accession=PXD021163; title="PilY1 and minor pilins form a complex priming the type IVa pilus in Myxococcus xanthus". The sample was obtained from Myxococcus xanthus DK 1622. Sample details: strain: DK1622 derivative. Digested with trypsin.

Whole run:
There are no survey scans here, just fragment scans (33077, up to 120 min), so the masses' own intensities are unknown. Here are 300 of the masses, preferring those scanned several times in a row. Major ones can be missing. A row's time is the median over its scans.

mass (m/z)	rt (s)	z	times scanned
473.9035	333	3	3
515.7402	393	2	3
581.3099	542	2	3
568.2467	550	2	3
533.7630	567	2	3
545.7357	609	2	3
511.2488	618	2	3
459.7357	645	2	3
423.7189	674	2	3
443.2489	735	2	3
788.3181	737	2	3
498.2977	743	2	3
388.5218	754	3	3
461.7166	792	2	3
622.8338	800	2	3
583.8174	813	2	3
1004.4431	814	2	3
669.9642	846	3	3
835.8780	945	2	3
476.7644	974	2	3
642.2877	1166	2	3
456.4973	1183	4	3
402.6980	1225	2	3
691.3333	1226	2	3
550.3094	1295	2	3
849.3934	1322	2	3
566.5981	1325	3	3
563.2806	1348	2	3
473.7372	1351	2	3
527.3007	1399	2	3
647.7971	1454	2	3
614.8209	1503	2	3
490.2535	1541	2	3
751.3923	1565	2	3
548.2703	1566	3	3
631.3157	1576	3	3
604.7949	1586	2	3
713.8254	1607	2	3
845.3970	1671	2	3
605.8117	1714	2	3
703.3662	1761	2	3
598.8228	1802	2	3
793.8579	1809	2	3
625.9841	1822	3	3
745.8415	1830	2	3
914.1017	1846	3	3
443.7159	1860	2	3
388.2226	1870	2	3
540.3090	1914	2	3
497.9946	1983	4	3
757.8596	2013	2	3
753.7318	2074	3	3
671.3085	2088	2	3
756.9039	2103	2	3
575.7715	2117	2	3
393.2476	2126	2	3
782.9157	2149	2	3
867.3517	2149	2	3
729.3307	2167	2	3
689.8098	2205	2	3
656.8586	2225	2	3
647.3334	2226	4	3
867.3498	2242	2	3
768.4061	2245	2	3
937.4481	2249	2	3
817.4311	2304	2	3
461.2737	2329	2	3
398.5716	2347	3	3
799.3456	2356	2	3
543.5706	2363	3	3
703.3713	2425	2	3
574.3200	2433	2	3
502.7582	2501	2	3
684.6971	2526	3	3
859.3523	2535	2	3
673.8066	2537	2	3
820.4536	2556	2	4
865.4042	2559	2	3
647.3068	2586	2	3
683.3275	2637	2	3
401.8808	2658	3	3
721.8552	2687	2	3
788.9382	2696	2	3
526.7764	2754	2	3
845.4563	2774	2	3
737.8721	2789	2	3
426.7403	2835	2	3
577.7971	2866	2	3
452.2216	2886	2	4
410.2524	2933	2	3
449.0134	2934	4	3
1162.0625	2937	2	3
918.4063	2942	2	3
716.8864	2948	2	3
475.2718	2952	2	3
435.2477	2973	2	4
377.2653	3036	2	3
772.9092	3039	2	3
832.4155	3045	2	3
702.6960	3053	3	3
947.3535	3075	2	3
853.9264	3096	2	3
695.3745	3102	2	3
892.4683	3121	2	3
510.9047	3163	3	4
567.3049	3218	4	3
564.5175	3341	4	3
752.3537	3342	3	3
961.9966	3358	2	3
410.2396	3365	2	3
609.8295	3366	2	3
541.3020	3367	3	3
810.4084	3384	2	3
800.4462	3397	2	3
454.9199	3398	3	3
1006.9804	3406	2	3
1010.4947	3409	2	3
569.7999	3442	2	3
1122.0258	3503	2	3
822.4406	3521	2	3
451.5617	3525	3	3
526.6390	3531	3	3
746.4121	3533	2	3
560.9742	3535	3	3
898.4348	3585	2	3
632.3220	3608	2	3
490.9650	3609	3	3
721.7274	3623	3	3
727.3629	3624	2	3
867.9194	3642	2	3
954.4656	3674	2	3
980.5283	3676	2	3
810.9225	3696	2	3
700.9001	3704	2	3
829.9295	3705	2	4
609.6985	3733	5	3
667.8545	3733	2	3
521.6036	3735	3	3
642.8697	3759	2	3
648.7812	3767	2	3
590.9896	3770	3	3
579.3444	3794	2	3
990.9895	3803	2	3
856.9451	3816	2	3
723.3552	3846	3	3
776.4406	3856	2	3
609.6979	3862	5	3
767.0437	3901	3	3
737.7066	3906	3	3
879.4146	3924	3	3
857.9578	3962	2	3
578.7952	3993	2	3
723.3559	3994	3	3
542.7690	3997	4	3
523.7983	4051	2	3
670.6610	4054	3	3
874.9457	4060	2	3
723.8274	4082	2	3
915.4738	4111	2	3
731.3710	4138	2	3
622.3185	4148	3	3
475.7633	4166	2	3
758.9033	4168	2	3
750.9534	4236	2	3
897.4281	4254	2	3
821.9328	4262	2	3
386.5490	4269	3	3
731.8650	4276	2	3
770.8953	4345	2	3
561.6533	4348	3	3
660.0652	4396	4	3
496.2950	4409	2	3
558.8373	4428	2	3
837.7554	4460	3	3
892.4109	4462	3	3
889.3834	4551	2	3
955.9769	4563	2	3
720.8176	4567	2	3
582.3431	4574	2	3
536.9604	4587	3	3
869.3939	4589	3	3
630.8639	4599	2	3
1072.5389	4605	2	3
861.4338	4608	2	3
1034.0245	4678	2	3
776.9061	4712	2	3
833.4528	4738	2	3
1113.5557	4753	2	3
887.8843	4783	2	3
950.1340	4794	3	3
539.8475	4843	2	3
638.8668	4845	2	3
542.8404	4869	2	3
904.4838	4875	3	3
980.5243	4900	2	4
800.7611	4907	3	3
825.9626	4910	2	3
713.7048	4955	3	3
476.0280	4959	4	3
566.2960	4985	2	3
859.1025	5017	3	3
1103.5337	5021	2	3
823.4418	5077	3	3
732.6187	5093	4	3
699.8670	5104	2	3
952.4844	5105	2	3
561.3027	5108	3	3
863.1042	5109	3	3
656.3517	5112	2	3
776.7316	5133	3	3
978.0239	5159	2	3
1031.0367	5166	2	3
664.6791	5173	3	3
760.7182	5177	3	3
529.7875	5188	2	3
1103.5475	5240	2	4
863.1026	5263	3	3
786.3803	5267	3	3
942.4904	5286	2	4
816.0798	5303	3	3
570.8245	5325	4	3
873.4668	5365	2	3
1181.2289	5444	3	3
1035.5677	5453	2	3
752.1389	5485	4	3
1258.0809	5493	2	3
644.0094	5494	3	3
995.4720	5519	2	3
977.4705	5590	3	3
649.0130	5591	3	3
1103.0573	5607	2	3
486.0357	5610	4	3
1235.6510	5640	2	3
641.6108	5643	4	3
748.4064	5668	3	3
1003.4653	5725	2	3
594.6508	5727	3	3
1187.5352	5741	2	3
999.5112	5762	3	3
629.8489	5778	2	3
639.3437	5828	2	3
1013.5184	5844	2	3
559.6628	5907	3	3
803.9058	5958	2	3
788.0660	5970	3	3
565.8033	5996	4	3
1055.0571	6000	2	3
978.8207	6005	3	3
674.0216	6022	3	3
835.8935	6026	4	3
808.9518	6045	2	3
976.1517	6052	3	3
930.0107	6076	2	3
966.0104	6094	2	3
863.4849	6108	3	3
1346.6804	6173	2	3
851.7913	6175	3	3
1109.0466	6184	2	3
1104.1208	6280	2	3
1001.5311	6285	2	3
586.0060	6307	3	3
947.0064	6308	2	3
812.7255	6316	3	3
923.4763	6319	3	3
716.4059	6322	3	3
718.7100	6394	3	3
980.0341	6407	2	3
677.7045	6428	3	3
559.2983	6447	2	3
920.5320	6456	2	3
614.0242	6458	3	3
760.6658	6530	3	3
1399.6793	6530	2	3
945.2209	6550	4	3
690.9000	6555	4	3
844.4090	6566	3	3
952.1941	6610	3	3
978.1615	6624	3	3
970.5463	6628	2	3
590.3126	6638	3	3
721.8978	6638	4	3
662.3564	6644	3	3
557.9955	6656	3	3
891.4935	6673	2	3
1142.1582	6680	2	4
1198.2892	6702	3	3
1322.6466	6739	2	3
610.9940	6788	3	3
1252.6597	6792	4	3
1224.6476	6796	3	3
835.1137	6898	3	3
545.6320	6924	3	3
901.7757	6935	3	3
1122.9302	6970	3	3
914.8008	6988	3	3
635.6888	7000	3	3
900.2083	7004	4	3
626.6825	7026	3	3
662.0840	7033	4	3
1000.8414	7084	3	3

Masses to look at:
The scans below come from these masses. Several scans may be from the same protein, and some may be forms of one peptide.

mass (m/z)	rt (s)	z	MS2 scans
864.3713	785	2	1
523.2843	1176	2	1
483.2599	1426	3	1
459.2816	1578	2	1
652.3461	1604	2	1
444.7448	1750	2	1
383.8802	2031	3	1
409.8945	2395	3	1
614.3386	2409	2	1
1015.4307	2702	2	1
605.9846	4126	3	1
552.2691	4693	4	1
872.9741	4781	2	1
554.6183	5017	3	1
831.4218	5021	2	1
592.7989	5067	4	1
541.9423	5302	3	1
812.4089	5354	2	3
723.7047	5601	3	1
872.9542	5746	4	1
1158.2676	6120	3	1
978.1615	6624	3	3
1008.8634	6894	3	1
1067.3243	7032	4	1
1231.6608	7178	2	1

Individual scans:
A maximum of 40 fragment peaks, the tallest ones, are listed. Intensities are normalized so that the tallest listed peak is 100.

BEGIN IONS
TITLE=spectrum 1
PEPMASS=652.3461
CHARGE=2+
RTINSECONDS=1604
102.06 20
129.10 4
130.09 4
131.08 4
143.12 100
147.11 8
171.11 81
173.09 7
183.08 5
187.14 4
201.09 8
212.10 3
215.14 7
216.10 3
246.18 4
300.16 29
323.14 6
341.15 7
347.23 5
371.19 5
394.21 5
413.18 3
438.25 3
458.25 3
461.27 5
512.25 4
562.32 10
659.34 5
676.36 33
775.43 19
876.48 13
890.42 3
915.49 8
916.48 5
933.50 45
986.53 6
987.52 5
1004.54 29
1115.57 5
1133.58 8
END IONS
Peaks accounted for: 147.11 y1 +K, 246.18 y2 +V, 347.23 y3 +T, 461.27 y4 +N, 562.32 y5 +T, 676.36 y6 +N, 775.43 y7 +V, 876.48 y8 +T, 933.50 y9 +G, 1004.54 y10 +A, 1133.58 y11 +E, 171.11 b2 +GL, 300.16 b3 +E, 371.19 b4 +A, 129.10 y1-18, 130.09 y1-17, 659.34 y6-17, 915.49 y9-18, 916.48 y9-17, 458.25 y9-18^2, 986.53 y10-18, 987.52 y10-17, 1115.57 y11-18, 143.12 a2, 173.09 int EA-28, 183.08 int EA-18, 201.09 int EA, 216.10 int NT, 102.06 immonium E
Candidate peptides: {"GLEAGTVNTNTVK": "almost certain, 99%"}
Source protein: Lipoprotein (MXAN_7039, Q1CWS1)

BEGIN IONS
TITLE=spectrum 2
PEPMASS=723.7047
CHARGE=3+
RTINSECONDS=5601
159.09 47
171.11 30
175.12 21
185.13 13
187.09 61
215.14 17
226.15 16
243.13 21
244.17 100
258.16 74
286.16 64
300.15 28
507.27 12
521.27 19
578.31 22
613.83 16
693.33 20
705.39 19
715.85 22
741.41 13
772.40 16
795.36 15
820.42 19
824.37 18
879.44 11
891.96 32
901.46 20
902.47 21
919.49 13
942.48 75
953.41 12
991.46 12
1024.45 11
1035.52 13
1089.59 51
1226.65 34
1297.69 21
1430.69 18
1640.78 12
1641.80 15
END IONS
Peaks accounted for: 244.17 y2 +PK, 521.27 y5 +GGY, 705.39 y7 +AL, 820.42 y8 +D, 919.49 y9 +V, 1089.59 y11 +GL, 1226.65 y12 +H, 613.83 y12^2, 1297.69 y13 +A, 741.41 y15^2 +AL, 891.96 y18^2 +GED, 942.48 y19^2 +T, 1035.52 y20^2 +W, 286.16 b2 +VW, 226.15 y2-18, 902.47 y9-17, 258.16 a2, 171.11 int GL, 185.13 int AL, 300.15 int DAL, 159.09 immonium W
Candidate peptides: {"VWTGEDALAHGLVDALGGYPK": "almost certain, 99%"}
Source protein: Signal peptide peptidase SppA, 67K type (sppA, Q1CVH2)
Probably mixed in: KTNDSILELEAEMDAFANR, 3+, precursor 723.01. Ions: 175.12 y1, 507.27 y4, 578.31 y5, 693.33 y6, 824.37 y7, 901.46 b8, 953.41 y8, 1024.45 y9

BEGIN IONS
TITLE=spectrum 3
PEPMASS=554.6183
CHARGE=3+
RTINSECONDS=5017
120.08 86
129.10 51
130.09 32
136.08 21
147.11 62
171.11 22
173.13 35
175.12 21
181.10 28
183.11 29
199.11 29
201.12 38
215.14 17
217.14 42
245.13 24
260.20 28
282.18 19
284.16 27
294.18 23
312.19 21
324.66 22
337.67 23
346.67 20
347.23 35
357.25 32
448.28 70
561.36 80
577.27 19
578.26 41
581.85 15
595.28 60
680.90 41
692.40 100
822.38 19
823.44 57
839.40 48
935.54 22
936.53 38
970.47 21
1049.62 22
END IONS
Peaks accounted for: 147.11 y1 +K, 260.20 y2 +L, 347.23 y3 +S, 448.28 y4 +T, 561.36 y5 +L, 692.40 y6 +M, 823.44 y7 +M, 595.28 b5, 346.67 b6^2 +P, 839.40 b7 +F, 129.10 y1-18, 130.09 y1-17, 577.27 b5-18, 578.26 b5-17, 337.67 b6-18^2, 822.38 b7-17, 171.11 int TP-28, 173.13 int SL-28, 181.10 int TP-18, 183.11 int SL-18, 199.11 int TP, 201.12 int SL, 215.14 int LT, 217.14 int PF-28, 245.13 int PF, 120.08 immonium F
Candidate peptides: {"QLHDTPFMMLTSLK": "almost certain, 99%"}
Source protein: Response regulator CheY4 (cheY4, Q1D8X2)

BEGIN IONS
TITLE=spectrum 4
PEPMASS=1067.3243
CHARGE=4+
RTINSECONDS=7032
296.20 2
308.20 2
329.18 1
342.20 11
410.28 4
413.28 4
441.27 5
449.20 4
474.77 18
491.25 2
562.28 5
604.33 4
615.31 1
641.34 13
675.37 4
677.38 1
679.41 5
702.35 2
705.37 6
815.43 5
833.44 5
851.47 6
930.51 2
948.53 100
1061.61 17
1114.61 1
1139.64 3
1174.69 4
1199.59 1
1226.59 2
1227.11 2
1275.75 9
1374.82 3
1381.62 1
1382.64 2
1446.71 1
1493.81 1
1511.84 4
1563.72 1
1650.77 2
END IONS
Peaks accounted for: 641.34 y6, 851.47 y8 +PL, 948.53 y9 +P, 474.77 y9^2, 1061.61 y10 +I, 1174.69 y11 +I, 1275.75 y12 +T, 1374.82 y13 +V, 342.20 b3 +IID, 441.27 b4 +V, 604.33 b5 +Y, 675.37 b6 +A, 833.44 b8 +GT, 1114.61 b11 +PLA, 1511.84 b15, 1446.71 b27^2, 815.43 b8-18, 1493.81 b15-18, 413.28 a4, 308.20 int IPP, 329.18 int TNL, 410.28 int PLAK, 449.20 int DVYA, 491.25 int IDVY
Candidate peptides: {"IIDVYAGTPLAKPATPSYIGYNEETNLVTIIPPLPGGWPK": "highly likely, 90%"}
Source protein: Lipoprotein (MXAN_7039, Q1CWS1)

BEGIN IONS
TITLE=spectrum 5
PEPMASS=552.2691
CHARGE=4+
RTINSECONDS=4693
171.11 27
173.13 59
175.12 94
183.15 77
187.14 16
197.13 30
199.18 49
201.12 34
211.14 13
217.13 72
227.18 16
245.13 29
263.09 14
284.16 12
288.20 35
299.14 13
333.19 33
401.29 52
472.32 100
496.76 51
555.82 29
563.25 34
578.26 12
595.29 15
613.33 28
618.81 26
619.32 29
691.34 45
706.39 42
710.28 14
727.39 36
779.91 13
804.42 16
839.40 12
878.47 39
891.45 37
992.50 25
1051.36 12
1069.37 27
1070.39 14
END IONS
Relative to scan 3, the neutral mass is about 544.21 Da heavier. Recurring here: scan 3's b5 and b7. Moved by the same mass: that scan's y1 to 691.34 (y6 here), y2 to 804.42 (y7 here), y3 to 891.45 (y8 here), y4 to 992.50 (y9 here).
Peaks accounted for: 175.12 y1 +R, 333.19 y3 +AS, 563.25 y5 +DD, 691.34 y6 +K, 804.42 y7 +L, 891.45 y8 +S, 992.50 y9 +T, 496.76 y9^2, 618.81 y11^2 +ML, 595.29 b5, 839.40 b7 +PF, 245.13 y2-17, 578.26 b5-17, 619.32 y11^2+i
Candidate peptides: {"QLHDTPFMMLTSLKDDASR": "almost certain, 99%"}
Source protein: Response regulator CheY4 (cheY4, Q1D8X2)

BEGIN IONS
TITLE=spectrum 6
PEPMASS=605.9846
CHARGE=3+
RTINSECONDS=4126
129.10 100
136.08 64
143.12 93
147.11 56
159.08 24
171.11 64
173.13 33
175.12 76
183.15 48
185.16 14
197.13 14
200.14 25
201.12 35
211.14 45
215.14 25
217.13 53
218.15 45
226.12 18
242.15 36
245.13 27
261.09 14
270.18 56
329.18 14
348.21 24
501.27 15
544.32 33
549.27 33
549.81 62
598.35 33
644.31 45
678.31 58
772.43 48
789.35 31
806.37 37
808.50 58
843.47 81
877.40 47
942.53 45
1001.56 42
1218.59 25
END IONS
Peaks accounted for: 147.11 y1 +K, 218.15 y2 +A, 549.27 y5 +AME, 678.31 y6 +E, 806.37 y7 +Q, 877.40 y8 +A, 1218.59 y11 +PLM, 171.11 b2 +GL, 598.35 b6, 348.21 b7^2 +P, 808.50 b8 +L, 129.10 y1-18, 200.14 y2-18, 201.12 y2-17, 329.18 y3-18, 789.35 y7-17, 143.12 a2
Candidate peptides: {"GLIDKAPLMAQEAMEAK": "almost certain, 99%"}
Source protein: Signal peptide peptidase SppA, 67K type (sppA, Q1CVH2)
Probably mixed in: VGIVADLGALQR, 2+, precursor 606.36. Ions: 175.12 y1, 270.18 b3, 544.32 y5, 772.43 y7, 843.47 y8, 942.53 y9

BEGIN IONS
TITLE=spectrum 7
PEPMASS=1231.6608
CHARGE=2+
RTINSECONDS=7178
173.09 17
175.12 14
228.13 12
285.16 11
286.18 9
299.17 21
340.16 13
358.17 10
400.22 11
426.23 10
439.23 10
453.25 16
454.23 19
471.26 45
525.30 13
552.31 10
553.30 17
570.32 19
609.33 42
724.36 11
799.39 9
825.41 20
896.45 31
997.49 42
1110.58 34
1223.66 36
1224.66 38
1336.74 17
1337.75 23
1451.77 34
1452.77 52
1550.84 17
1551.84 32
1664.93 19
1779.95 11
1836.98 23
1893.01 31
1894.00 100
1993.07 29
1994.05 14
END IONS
Peaks accounted for: 175.12 y1 +R, 609.33 y5, 724.36 y6 +D, 825.41 y7 +T, 896.45 y8 +A, 997.49 y9 +T, 1110.58 y10 +L, 1223.66 y11 +L, 1336.74 y12 +I, 1451.77 y13 +D, 1550.84 y14 +V, 173.09 b2 +TA, 286.18 b3 +L, 400.22 b4 +N, 471.26 b5 +A, 570.32 b6 +V, 799.39 b9 +GGD, 453.25 b5-18, 454.23 b5-17, 552.31 b6-18, 553.30 b6-17, 228.13 int LN, 285.16 int NAV, 299.17 int ALN, 1224.66 y11+i, 1337.75 y12+i, 1452.77 y13+i, 1551.84 y14+i
Candidate peptides: {"TALNAVGGDLVDILLTATDSTFVR": "almost certain, 99%"}
Source protein: Lipoprotein (MXAN_7039, Q1CWS1)

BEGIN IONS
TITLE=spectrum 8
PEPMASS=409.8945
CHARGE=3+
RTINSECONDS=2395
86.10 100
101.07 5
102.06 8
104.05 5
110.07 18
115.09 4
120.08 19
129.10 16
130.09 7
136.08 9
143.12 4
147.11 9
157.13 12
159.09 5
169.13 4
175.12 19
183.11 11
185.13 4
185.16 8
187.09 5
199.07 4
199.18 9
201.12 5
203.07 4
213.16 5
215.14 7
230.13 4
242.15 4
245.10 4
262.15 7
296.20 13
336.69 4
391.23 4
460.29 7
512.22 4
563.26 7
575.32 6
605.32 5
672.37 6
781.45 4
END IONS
Peaks accounted for: 175.12 y1 +R, 460.29 y4 +TLA, 575.32 y5 +D, 672.37 y6 +P, 336.69 y6^2, 199.07 b2-17, 242.15 int VAA, 86.10 immonium L/I, 101.07 immonium Q
Candidate peptides: {"SQVAAVPDTLAR": "highly likely, 90%"}
Source protein: Lipoprotein (MXAN_7039, Q1CWS1)

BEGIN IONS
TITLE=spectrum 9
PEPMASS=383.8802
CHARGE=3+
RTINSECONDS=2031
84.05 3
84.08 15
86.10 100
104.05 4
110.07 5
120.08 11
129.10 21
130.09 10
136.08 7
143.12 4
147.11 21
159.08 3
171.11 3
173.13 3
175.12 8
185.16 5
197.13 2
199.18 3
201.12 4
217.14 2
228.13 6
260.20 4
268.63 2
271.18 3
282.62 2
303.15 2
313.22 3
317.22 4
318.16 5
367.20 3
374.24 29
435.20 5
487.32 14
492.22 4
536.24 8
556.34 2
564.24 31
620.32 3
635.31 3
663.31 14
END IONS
Peaks accounted for: 147.11 y1 +K, 260.20 y2 +L, 317.22 y3 +G, 374.24 y4 +G, 487.32 y5 +L, 435.20 b3 +YRD, 564.24 b4 +E, 282.62 b4^2, 663.31 b5 +V, 129.10 y1-18, 130.09 y1-17, 303.15 b2-17, 536.24 a4, 635.31 a5, 143.12 int LG-28, 171.11 int LG, 228.13 int LGG, 84.05 immonium E-18, 84.08 immonium K-17, 86.10 immonium L/I, 136.08 immonium Y
Candidate peptides: {"YRDEVLGGLK": "almost certain, 99%"}
Source protein: Signal peptide peptidase SppA, 67K type (sppA, Q1CVH2)

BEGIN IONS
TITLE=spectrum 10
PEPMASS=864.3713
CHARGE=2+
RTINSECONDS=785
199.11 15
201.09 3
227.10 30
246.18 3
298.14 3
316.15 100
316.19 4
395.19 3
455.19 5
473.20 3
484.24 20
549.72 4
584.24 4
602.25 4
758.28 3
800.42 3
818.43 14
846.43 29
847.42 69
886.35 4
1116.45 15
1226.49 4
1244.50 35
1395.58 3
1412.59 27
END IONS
Peaks accounted for: 316.15 y3 +PEA, 484.24 y5 +PA, 886.35 b8, 1116.45 b10 +TE, 1244.50 b11 +Q, 1412.59 b13 +PA, 201.09 y2-18, 298.14 y3-18, 549.72 b10-18^2, 1226.49 b11-18, 1395.58 b13-17, 199.11 int PE-28, 227.10 int PE, 395.19 int PAPE
Candidate peptides: {"HSTSSEEQTEQPAPEA": "highly likely, 90%"}
Source protein: Membrane protein (MXAN_0441, Q1DF62)

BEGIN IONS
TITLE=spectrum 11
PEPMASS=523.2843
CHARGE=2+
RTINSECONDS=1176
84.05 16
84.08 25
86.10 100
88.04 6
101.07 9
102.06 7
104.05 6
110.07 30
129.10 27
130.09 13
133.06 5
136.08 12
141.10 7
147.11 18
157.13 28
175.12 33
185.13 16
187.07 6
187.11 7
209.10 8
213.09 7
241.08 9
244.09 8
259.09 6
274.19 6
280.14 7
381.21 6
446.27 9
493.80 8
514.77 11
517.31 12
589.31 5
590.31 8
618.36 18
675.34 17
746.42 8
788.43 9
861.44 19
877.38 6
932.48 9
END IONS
Peaks accounted for: 175.12 y1 +R, 446.27 y4 +SAL, 517.31 y5 +A, 618.36 y6 +T, 746.42 y7 +Q, 861.44 y8 +D, 932.48 y9 +A, 185.13 b2 +LA, 157.13 a2, 514.77 prec-17^2, 187.07 int AD, 244.09 int DQ, 84.05 immonium Q-17, 86.10 immonium L/I, 88.04 immonium D, 101.07 immonium Q
Candidate peptides: {"LADQTASALR": "almost certain, 99%"}
Source protein: Lipoprotein (MXAN_7039, Q1CWS1)

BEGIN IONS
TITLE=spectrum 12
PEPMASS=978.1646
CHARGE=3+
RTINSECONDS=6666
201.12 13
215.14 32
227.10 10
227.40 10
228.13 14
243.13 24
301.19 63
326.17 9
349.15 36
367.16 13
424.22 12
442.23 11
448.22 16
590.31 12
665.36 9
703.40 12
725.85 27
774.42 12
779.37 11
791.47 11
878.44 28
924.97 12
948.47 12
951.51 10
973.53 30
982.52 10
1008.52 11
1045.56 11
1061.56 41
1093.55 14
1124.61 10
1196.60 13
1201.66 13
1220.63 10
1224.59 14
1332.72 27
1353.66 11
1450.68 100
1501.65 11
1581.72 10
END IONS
Peaks accounted for: 590.31 y5, 703.40 y6 +L, 774.42 y7 +A, 1093.55 y10 +DGF, 1224.59 y11 +M, 1450.68 y13 +PE, 725.85 y13^2, 1581.72 y14 +M, 243.13 b2 +EL, 1124.61 b10, 791.47 b7-18, 215.14 a2, 326.17 int PDL
Candidate peptides: {"ELKPDLIISDVQMPEMDGFALC[+57.0215]AAIR": "highly likely, 90%"}
Source protein: Response regulator CheY4 (cheY4, Q1D8X2)

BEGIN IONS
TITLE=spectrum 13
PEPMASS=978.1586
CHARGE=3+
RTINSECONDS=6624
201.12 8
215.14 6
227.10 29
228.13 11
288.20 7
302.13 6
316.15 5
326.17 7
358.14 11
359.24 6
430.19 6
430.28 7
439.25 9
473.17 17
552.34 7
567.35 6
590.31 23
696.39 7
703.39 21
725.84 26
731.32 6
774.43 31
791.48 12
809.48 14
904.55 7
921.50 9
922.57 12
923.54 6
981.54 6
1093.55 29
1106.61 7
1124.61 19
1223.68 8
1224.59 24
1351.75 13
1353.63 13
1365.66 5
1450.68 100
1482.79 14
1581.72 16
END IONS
Same precursor as scan 12. The peaks in common include scan 12's y5, y6, y7, y10, y11, y13, y13^2 and y14.
Peaks accounted for: 288.20 y2 +IR, 359.24 y3 +A, 430.28 y4 +A, 590.31 y5 +C[+57.0215], 703.39 y6 +L, 774.43 y7 +A, 921.50 y8 +F, 1093.55 y10 +DG, 1224.59 y11 +M, 1353.63 y12 +E, 1450.68 y13 +P, 725.84 y13^2, 1581.72 y14 +M, 696.39 b6, 809.48 b7 +I, 922.57 b8 +I, 1124.61 b10 +SD, 1223.68 b11 +V, 1351.75 b12 +Q, 1482.79 b13 +M, 904.55 b8-18, 1106.61 b10-18, 215.14 a2, 201.12 int IS, 227.10 int PE, 228.13 int VQ, 302.13 int SDV, 316.15 int ISD, 326.17 int PDL, 358.14 int MPE, 430.19 int SDVQ, 439.25 int PDLI, 473.17 int PEMD, 552.34 int PDLII
Candidate peptides: {"ELKPDLIISDVQMPEMDGFALC[+57.0215]AAIR": "almost certain, 99%"}
Source protein: Response regulator CheY4 (cheY4, Q1D8X2)

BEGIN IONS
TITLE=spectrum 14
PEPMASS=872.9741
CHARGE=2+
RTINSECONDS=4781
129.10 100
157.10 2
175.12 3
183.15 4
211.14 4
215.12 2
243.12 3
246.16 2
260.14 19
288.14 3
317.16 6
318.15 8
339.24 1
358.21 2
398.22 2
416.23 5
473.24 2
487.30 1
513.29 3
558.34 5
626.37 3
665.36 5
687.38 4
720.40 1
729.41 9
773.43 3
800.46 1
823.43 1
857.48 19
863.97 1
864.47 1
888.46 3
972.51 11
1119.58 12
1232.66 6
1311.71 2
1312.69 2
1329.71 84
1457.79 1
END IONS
Peaks accounted for: 175.12 y1 +R, 246.16 y2 +A, 487.30 y5 +AGI, 558.34 y6 +A, 687.38 y7 +E, 800.46 y8 +L, 857.48 y9 +G, 972.51 y10 +D, 1119.58 y11 +F, 1232.66 y12 +L, 1329.71 y13 +P, 665.36 y13^2, 729.41 y14^2 +K, 823.43 y16^2 +GM, 157.10 b2 +VG, 288.14 b3 +M, 513.29 b5 +KP, 626.37 b6 +L, 773.43 b7 +F, 888.46 b8 +D, 1311.71 y13-18, 1312.69 y13-17, 720.40 y14-18^2, 398.22 b4-18, 129.10 a2, 260.14 a3, 863.97 prec-18^2, 183.15 int PL-28, 211.14 int PL, 317.16 int GMK, 339.24 int KPL, 358.21 int PLF, 473.24 int PLFD, 864.47 prec-18^2+i
Candidate peptides: {"VGMKPLFDGLEAAGIAR": "almost certain, 99%"}
Source protein: Lipoprotein (MXAN_7039, Q1CWS1)

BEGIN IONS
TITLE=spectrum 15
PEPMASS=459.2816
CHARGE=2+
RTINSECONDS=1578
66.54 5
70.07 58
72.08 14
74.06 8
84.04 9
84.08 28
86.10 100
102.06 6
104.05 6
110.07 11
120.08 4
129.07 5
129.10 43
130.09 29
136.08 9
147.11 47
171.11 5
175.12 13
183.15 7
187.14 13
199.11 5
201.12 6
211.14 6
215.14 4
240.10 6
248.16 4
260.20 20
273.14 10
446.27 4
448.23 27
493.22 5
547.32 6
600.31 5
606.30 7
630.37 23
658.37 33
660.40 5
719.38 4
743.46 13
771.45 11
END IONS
Peaks accounted for: 147.11 y1 +K, 260.20 y2 +L, 448.23 b4, 273.14 b5^2 +P, 658.37 b6 +I, 771.45 b7 +L, 129.10 y1-18, 130.09 y1-17, 630.37 a6, 743.46 a7, 183.15 int PI-28, 211.14 int PI, 70.07 immonium P, 84.08 immonium K-17, 86.10 immonium L/I, 136.08 immonium Y
Candidate peptides: {"RGYAPILK": "almost certain, 99%"}
Source protein: Lipoprotein (MXAN_7039, Q1CWS1)

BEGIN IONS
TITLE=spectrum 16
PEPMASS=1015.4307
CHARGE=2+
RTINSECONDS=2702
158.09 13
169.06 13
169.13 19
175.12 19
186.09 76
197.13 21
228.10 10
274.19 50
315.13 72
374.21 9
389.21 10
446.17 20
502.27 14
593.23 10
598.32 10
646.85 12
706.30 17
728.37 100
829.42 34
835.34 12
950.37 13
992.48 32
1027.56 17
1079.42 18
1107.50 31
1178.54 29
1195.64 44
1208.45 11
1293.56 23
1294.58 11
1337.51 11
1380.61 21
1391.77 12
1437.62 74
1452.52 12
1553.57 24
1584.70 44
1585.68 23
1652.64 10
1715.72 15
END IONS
Peaks accounted for: 175.12 y1 +R, 374.21 y3 +QA, 502.27 y4 +Q, 728.37 y6 +PE, 829.42 y7 +T, 992.48 y8 +Y, 1107.50 y9 +D, 1178.54 y10 +A, 1293.56 y11 +D, 1380.61 y12 +S, 1437.62 y13 +G, 1584.70 y14 +F, 1715.72 y15 +M, 186.09 b2 +NA, 315.13 b3 +E, 446.17 b4 +M, 169.06 b2-17, 158.09 a2
Candidate peptides: {"NAEMFGSDADYTPEQQAR": "almost certain, 99%"}
Source protein: Signal peptide peptidase SppA, 67K type (sppA, Q1CVH2)

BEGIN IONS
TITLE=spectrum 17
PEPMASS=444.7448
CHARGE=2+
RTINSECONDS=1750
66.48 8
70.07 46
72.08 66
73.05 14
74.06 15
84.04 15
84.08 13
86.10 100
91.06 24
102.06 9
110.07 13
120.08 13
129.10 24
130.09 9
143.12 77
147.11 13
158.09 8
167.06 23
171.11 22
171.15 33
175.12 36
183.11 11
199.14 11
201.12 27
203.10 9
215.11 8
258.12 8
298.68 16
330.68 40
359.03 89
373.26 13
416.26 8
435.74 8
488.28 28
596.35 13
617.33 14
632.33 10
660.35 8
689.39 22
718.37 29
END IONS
Peaks accounted for: 175.12 y1 +R, 373.26 y3 +VV, 488.28 y4 +D, 617.33 y5 +E, 718.37 y6 +T, 171.11 b2 +GL, 158.09 y1-17, 143.12 a2, 435.74 prec-18^2, 171.15 int VV-28, 199.14 int VV, 72.08 immonium V, 74.06 immonium T, 84.04 immonium E-18, 86.10 immonium L/I, 102.06 immonium E
Candidate peptides: {"GLTEDVVR": "almost certain, 99%"}
Source protein: Signal peptide peptidase SppA, 67K type (sppA, Q1CVH2)

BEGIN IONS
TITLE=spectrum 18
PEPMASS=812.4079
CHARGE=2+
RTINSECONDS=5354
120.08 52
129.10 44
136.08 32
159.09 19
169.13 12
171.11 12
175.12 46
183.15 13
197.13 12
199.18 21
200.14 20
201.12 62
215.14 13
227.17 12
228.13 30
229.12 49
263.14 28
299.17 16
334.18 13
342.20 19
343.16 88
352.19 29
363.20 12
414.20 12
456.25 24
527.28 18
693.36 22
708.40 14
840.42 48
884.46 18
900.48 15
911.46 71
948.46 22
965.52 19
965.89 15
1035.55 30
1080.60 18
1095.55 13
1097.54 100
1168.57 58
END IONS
Peaks accounted for: 175.12 y1 +R, 363.20 y3 +ST, 693.36 y6 +TTQ, 840.42 y7 +F, 911.46 y8 +A, 1097.54 y9 +W, 1168.57 y10 +A, 229.12 b2 +DI, 343.16 b3 +N, 456.25 b4 +L, 527.28 b5 +A, 201.12 a2, 200.14 int IN-28, 228.13 int IN, 299.17 int NLA, 120.08 immonium F, 159.09 immonium W
Candidate peptides: {"DINLAWAFTTQSTR": "almost certain, 99%"}
Source protein: Lipoprotein (MXAN_7039, Q1CWS1)

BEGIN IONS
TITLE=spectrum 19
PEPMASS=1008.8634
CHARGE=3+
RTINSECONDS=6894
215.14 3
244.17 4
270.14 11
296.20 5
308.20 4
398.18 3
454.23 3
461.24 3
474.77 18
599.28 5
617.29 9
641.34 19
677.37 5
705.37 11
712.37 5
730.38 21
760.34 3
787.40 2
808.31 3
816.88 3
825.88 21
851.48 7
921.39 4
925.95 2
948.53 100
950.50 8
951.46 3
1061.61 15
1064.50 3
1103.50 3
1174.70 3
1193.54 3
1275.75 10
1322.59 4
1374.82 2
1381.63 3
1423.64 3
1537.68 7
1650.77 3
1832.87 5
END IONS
Compared with scan 4, the neutral mass is about 1241.70 Da lighter. Recurring here: that scan's y6, y8, y9, y9^2, y10, y11, y12 and y13. Shifted by that mass: that scan's b15 to 270.14 (b3 here).
Peaks accounted for: 244.17 y2 +PK, 641.34 y6, 851.48 y8 +PL, 948.53 y9 +P, 474.77 y9^2, 1061.61 y10 +I, 1174.70 y11 +I, 1275.75 y12 +T, 1374.82 y13 +V, 270.14 b3 +PAT, 454.23 b5 +PS, 617.29 b6 +Y, 730.38 b7 +I, 787.40 b8 +G, 1064.50 b10 +YN, 1193.54 b11 +E, 1322.59 b12 +E, 1423.64 b13 +T, 1537.68 b14 +N, 1650.77 b15 +L, 599.28 b6-18, 712.37 b7-18, 1832.87 b17-18, 215.14 int TI, 308.20 int IPP, 398.18 int PGGW, 461.24 int PSYI
Candidate peptides: {"PATPSYIGYNEETNLVTIIPPLPGGWPK": "almost certain, 99%"}
Source protein: Lipoprotein (MXAN_7039, Q1CWS1)

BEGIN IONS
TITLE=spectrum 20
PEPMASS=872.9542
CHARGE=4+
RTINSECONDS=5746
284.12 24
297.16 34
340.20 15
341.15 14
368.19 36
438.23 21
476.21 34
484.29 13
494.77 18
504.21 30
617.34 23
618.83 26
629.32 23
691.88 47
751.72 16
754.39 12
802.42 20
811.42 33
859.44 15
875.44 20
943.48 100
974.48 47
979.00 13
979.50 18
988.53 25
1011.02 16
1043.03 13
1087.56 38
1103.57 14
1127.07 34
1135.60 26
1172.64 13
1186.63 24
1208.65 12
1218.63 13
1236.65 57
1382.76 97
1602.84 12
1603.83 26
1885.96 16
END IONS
Peaks accounted for: 617.34 y6, 754.39 y7 +H, 811.42 y8 +G, 974.48 y9 +Y, 1087.56 y10 +I, 1186.63 y11 +V, 1382.76 y13 +PV, 691.88 y13^2, 1602.84 y15 +GY, 859.44 y16^2 +D, 1885.96 y18 +PA, 943.48 y18^2, 629.32 y18^3, 979.00 y19^2 +A, 1043.03 y21^2 +GA, 1127.07 y23^2 +PA, 751.72 y23^3, 484.29 b4, 875.44 b7 +PFM[+15.9949], 438.23 b7^2, 988.53 b8 +L, 494.77 b8^2, 1135.60 b9 +F, 1236.65 b10 +T, 618.83 b10^2, 1603.83 b15, 802.42 b15^2, 368.19 b3-17, 1172.64 b10-64, 1218.63 b10-18, 1208.65 a10, 284.12 int PAD, 297.16 int PAGA, 341.15 int PADG, 504.21 int PADGY, 979.50 y19^2+i
Candidate peptides: {"IDRVPFM[+15.9949]LFTPAGAAPADGYPVVIYGHGLTGNR": "almost certain, 99%"}
Source protein: Lipoprotein (MXAN_7039, Q1CWS1)

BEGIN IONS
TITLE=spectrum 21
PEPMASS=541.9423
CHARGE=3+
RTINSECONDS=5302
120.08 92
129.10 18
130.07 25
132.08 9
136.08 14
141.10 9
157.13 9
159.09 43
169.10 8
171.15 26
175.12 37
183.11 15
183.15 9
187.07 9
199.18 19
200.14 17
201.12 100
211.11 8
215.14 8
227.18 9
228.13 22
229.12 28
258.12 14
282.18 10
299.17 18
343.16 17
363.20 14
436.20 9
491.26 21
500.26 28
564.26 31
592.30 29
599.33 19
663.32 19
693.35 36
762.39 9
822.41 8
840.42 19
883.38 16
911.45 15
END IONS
Same neutral mass as scan 18, at another charge. The peaks in common include scan 18's b2, b3, y1, y3, y6, y7 and y8.
Peaks accounted for: 175.12 y1 +R, 363.20 y3 +ST, 491.26 y4 +Q, 592.30 y5 +T, 693.35 y6 +T, 840.42 y7 +F, 911.45 y8 +A, 229.12 b2 +DI, 343.16 b3 +N, 822.41 y7-18, 211.11 b2-18, 201.12 a2, 200.14 int IN-28, 228.13 int IN, 258.12 int AW, 299.17 int NLA, 120.08 immonium F, 159.09 immonium W
Candidate peptides: {"DINLAWAFTTQSTR": "almost certain, 99%"}
Source protein: Lipoprotein (MXAN_7039, Q1CWS1)

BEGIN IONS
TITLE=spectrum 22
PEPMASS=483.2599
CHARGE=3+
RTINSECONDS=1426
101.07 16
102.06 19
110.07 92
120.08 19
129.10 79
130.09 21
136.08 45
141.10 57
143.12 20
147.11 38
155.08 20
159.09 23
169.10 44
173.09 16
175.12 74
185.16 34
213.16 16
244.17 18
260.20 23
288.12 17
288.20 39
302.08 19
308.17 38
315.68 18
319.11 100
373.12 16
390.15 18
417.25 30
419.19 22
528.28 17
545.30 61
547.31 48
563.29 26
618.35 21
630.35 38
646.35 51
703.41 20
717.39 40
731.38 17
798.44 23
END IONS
Peaks accounted for: 175.12 y1 +R, 288.20 y2 +L, 417.25 y3 +E, 545.30 y4 +Q, 646.35 y5 +T, 717.39 y6 +A, 308.17 b3 +IGH, 563.29 b6 +PGT, 731.38 b8 +PA, 528.28 y4-17, 143.12 a2, 101.07 immonium Q, 102.06 immonium E, 110.07 immonium H
Candidate peptides: {"IGHPGTPAATQELR": "almost certain, 99%"}
Source protein: Signal peptide peptidase SppA, 67K type (sppA, Q1CVH2)

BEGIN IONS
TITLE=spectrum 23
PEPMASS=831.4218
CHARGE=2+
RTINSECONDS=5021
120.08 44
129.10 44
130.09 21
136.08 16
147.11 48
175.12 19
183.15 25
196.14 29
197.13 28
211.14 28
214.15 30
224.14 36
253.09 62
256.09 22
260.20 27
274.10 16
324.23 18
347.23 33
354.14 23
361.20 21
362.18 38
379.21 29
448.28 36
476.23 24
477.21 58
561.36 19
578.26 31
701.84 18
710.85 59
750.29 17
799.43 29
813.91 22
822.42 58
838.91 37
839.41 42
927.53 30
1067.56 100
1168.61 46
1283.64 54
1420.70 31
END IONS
Same neutral mass as scan 3, in a different charge state and at about the same time. Recurring here: that scan's b7, y1, y2, y3, y4 and y5.
Peaks accounted for: 147.11 y1 +K, 260.20 y2 +L, 347.23 y3 +S, 448.28 y4 +T, 561.36 y5 +L, 1067.56 y9, 1168.61 y10 +T, 1283.64 y11 +D, 1420.70 y12 +H, 710.85 y12^2, 379.21 b3 +QLH, 839.41 b7, 129.10 y1-18, 130.09 y1-17, 701.84 y12-18^2, 224.14 b2-18, 361.20 b3-18, 362.18 b3-17, 476.23 b4-18, 477.21 b4-17, 578.26 b5-17, 214.15 a2, 822.42 prec-18^2, 253.09 int HD, 354.14 int HDT, 120.08 immonium F
Candidate peptides: {"QLHDTPFMMLTSLK": "almost certain, 99%"}
Source protein: Response regulator CheY4 (cheY4, Q1D8X2)

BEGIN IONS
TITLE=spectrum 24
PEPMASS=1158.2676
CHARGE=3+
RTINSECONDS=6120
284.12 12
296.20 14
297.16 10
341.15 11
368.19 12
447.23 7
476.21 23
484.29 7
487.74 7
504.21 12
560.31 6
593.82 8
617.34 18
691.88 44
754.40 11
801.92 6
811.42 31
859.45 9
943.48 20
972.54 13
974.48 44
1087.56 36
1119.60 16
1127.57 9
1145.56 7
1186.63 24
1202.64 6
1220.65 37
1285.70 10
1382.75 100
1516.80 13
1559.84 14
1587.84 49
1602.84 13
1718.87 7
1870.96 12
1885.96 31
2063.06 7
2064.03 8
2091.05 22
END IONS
Compared with scan 20, this peptide measures about 16.01 Da lighter. Recurring here: scan 20's y9, y10, y11, y13, y13^2, y15, y18 and y18^2. Shifted by that mass: that scan's b7 to 859.45, b8 to 972.54, b9 to 1119.60, b10 to 1220.65, b15 to 1587.84.
Peaks accounted for: 447.23 y4, 560.31 y5 +L, 617.34 y6 +G, 754.40 y7 +H, 811.42 y8 +G, 974.48 y9 +Y, 487.74 y9^2, 1087.56 y10 +I, 1186.63 y11 +V, 593.82 y11^2, 1285.70 y12 +V, 1382.75 y13 +P, 691.88 y13^2, 1602.84 y15 +GY, 801.92 y15^2, 1885.96 y18 +PAD, 943.48 y18^2, 484.29 b4, 859.45 b7 +PFM, 972.54 b8 +L, 1119.60 b9 +F, 1220.65 b10 +T, 1516.80 b14, 1587.84 b15 +A, 1870.96 b18 +PAD, 2091.05 b20 +GY, 368.19 b3-17, 1202.64 b10-18, 1559.84 a15, 284.12 int PAD, 296.20 int PVV, 297.16 int PAGA, 341.15 int PADG, 504.21 int PADGY
Candidate peptides: {"IDRVPFMLFTPAGAAPADGYPVVIYGHGLTGNR": "almost certain, 99%"}
Source protein: Lipoprotein (MXAN_7039, Q1CWS1)

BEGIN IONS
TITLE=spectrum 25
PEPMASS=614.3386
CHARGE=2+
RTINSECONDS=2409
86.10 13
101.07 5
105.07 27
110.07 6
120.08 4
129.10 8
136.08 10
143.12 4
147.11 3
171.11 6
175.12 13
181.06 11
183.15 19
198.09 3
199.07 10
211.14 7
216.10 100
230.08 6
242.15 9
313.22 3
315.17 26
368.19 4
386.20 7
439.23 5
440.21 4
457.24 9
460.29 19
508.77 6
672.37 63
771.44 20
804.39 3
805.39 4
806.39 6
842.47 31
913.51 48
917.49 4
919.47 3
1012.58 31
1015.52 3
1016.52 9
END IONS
The same neutral mass as scan 8, at another charge and at about the same time. Shared peaks include scan 8's y1, y4 and y6.
Peaks accounted for: 175.12 y1 +R, 460.29 y4 +TLA, 672.37 y6 +PD, 771.44 y7 +V, 842.47 y8 +A, 913.51 y9 +A, 1012.58 y10 +V, 216.10 b2 +SQ, 315.17 b3 +V, 386.20 b4 +A, 457.24 b5 +A, 198.09 b2-18, 199.07 b2-17, 368.19 b4-18, 439.23 b5-18, 143.12 int VA-28, 171.11 int VA, 242.15 int VAA, 86.10 immonium L/I, 101.07 immonium Q
Candidate peptides: {"SQVAAVPDTLAR": "almost certain, 99%"}
Source protein: Lipoprotein (MXAN_7039, Q1CWS1)

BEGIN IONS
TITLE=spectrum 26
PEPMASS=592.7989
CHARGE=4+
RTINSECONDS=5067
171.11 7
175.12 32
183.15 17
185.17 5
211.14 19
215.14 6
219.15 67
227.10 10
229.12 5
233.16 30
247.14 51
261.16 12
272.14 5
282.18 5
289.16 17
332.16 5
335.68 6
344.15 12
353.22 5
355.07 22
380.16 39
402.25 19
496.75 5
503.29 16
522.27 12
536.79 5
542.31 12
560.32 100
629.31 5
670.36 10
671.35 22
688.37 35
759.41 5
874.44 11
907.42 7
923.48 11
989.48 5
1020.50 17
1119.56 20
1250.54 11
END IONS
Peaks accounted for: 175.12 y1 +R, 289.16 y2 +N, 402.25 y3 +L, 503.29 y4 +T, 560.32 y5 +G, 688.37 y6 +Q, 759.41 y7 +A, 874.44 y8 +D, 247.14 b2 +VF, 1119.56 b10, 272.14 y2-17, 542.31 y5-18, 670.36 y6-18, 671.35 y6-17, 335.68 y6-18^2, 219.15 a2, 171.11 int IG, 215.14 int TL, 229.12 int LD, 233.16 int FI-28, 261.16 int FI, 332.16 int SPF, 344.15 int LDD
Candidate peptides: {"VFIGAYHSPFFLDDAQGTLNR": "almost certain, 99%"}
Source protein: Lipoprotein (MXAN_7039, Q1CWS1)

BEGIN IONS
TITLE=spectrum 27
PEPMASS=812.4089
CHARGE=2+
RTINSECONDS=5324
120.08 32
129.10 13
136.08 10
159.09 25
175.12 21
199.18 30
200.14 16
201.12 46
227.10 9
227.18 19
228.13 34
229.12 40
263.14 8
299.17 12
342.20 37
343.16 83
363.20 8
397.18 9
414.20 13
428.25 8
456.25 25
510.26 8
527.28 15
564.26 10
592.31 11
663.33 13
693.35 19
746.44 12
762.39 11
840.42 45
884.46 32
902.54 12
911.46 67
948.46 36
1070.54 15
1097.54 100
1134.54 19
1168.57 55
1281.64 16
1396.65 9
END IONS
Same neutral mass as scan 21, at another charge and at about the same time. Recurring here: that scan's b2, b3, y1, y3, y5, y6, y7 and y8.
Peaks accounted for: 175.12 y1 +R, 363.20 y3 +ST, 592.31 y5 +TQ, 693.35 y6 +T, 840.42 y7 +F, 911.46 y8 +A, 1097.54 y9 +W, 1168.57 y10 +A, 229.12 b2 +DI, 343.16 b3 +N, 456.25 b4 +L, 527.28 b5 +A, 510.26 b5-17, 201.12 a2, 428.25 a4, 200.14 int IN-28, 228.13 int IN, 299.17 int NLA, 120.08 immonium F, 159.09 immonium W
Candidate peptides: {"DINLAWAFTTQSTR": "almost certain, 99%"}
Source protein: Lipoprotein (MXAN_7039, Q1CWS1)

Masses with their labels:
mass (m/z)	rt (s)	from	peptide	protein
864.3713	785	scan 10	HSTSSEEQTEQPAPEA	Membrane protein (Q1DF62)
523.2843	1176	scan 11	LADQTASALR	Lipoprotein (Q1CWS1)
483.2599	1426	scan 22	IGHPGTPAATQELR	sppA
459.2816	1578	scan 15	RGYAPILK	Lipoprotein (Q1CWS1)
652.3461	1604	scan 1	GLEAGTVNTNTVK	Lipoprotein (Q1CWS1)
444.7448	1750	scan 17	GLTEDVVR	sppA
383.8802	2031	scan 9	YRDEVLGGLK	sppA
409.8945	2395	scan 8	SQVAAVPDTLAR	Lipoprotein (Q1CWS1)
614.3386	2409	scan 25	SQVAAVPDTLAR	Lipoprotein (Q1CWS1)
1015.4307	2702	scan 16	NAEMFGSDADYTPEQQAR	sppA
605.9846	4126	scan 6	GLIDKAPLMAQEAMEAK	sppA
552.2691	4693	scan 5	QLHDTPFMMLTSLKDDASR	cheY4
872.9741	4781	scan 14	VGMKPLFDGLEAAGIAR	Lipoprotein (Q1CWS1)
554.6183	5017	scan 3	QLHDTPFMMLTSLK	cheY4
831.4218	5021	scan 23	QLHDTPFMMLTSLK	cheY4
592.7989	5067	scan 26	VFIGAYHSPFFLDDAQGTLNR	Lipoprotein (Q1CWS1)
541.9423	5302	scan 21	DINLAWAFTTQSTR	Lipoprotein (Q1CWS1)
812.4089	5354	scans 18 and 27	DINLAWAFTTQSTR	Lipoprotein (Q1CWS1)
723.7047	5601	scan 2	VWTGEDALAHGLVDALGGYPK	sppA
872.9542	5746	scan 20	IDRVPFM[+15.9949]LFTPAGAAPADGYPVVIYGHGLTGNR	Lipoprotein (Q1CWS1)
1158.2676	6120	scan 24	IDRVPFMLFTPAGAAPADGYPVVIYGHGLTGNR	Lipoprotein (Q1CWS1)
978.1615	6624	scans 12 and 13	ELKPDLIISDVQMPEMDGFALC[+57.0215]AAIR	cheY4
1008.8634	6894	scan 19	PATPSYIGYNEETNLVTIIPPLPGGWPK	Lipoprotein (Q1CWS1)
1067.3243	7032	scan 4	IIDVYAGTPLAKPATPSYIGYNEETNLVTIIPPLPGGWPK	Lipoprotein (Q1CWS1)
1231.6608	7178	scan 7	TALNAVGGDLVDILLTATDSTFVR	Lipoprotein (Q1CWS1)

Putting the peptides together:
- Scans 1, 4, 7, 8, 11, 14, 15, 18, 19, 20, 21, 24, 25, 26 and 27: 11 peptides of Lipoprotein (MXAN_7039, Q1CWS1). These scans cover residues 118-170, 237-246, 252-259, 471-482, 489-505, 507-520, 566-586, 591-623 and 839-862 of its 1015 residues.
- Scans 2, 6, 9, 16, 17 and 22: 6 peptides of Signal peptide peptidase SppA, 67K type (sppA, Q1CVH2). These scans cover residues 178-191, 309-333, 340-349, 516-533 and 568-588 of its 680 residues.
- Scans 3, 5, 12, 13 and 23: 3 peptides of Response regulator CheY4 (cheY4, Q1D8X2). These scans cover residues 44-69 and 73-91 of its 127 residues.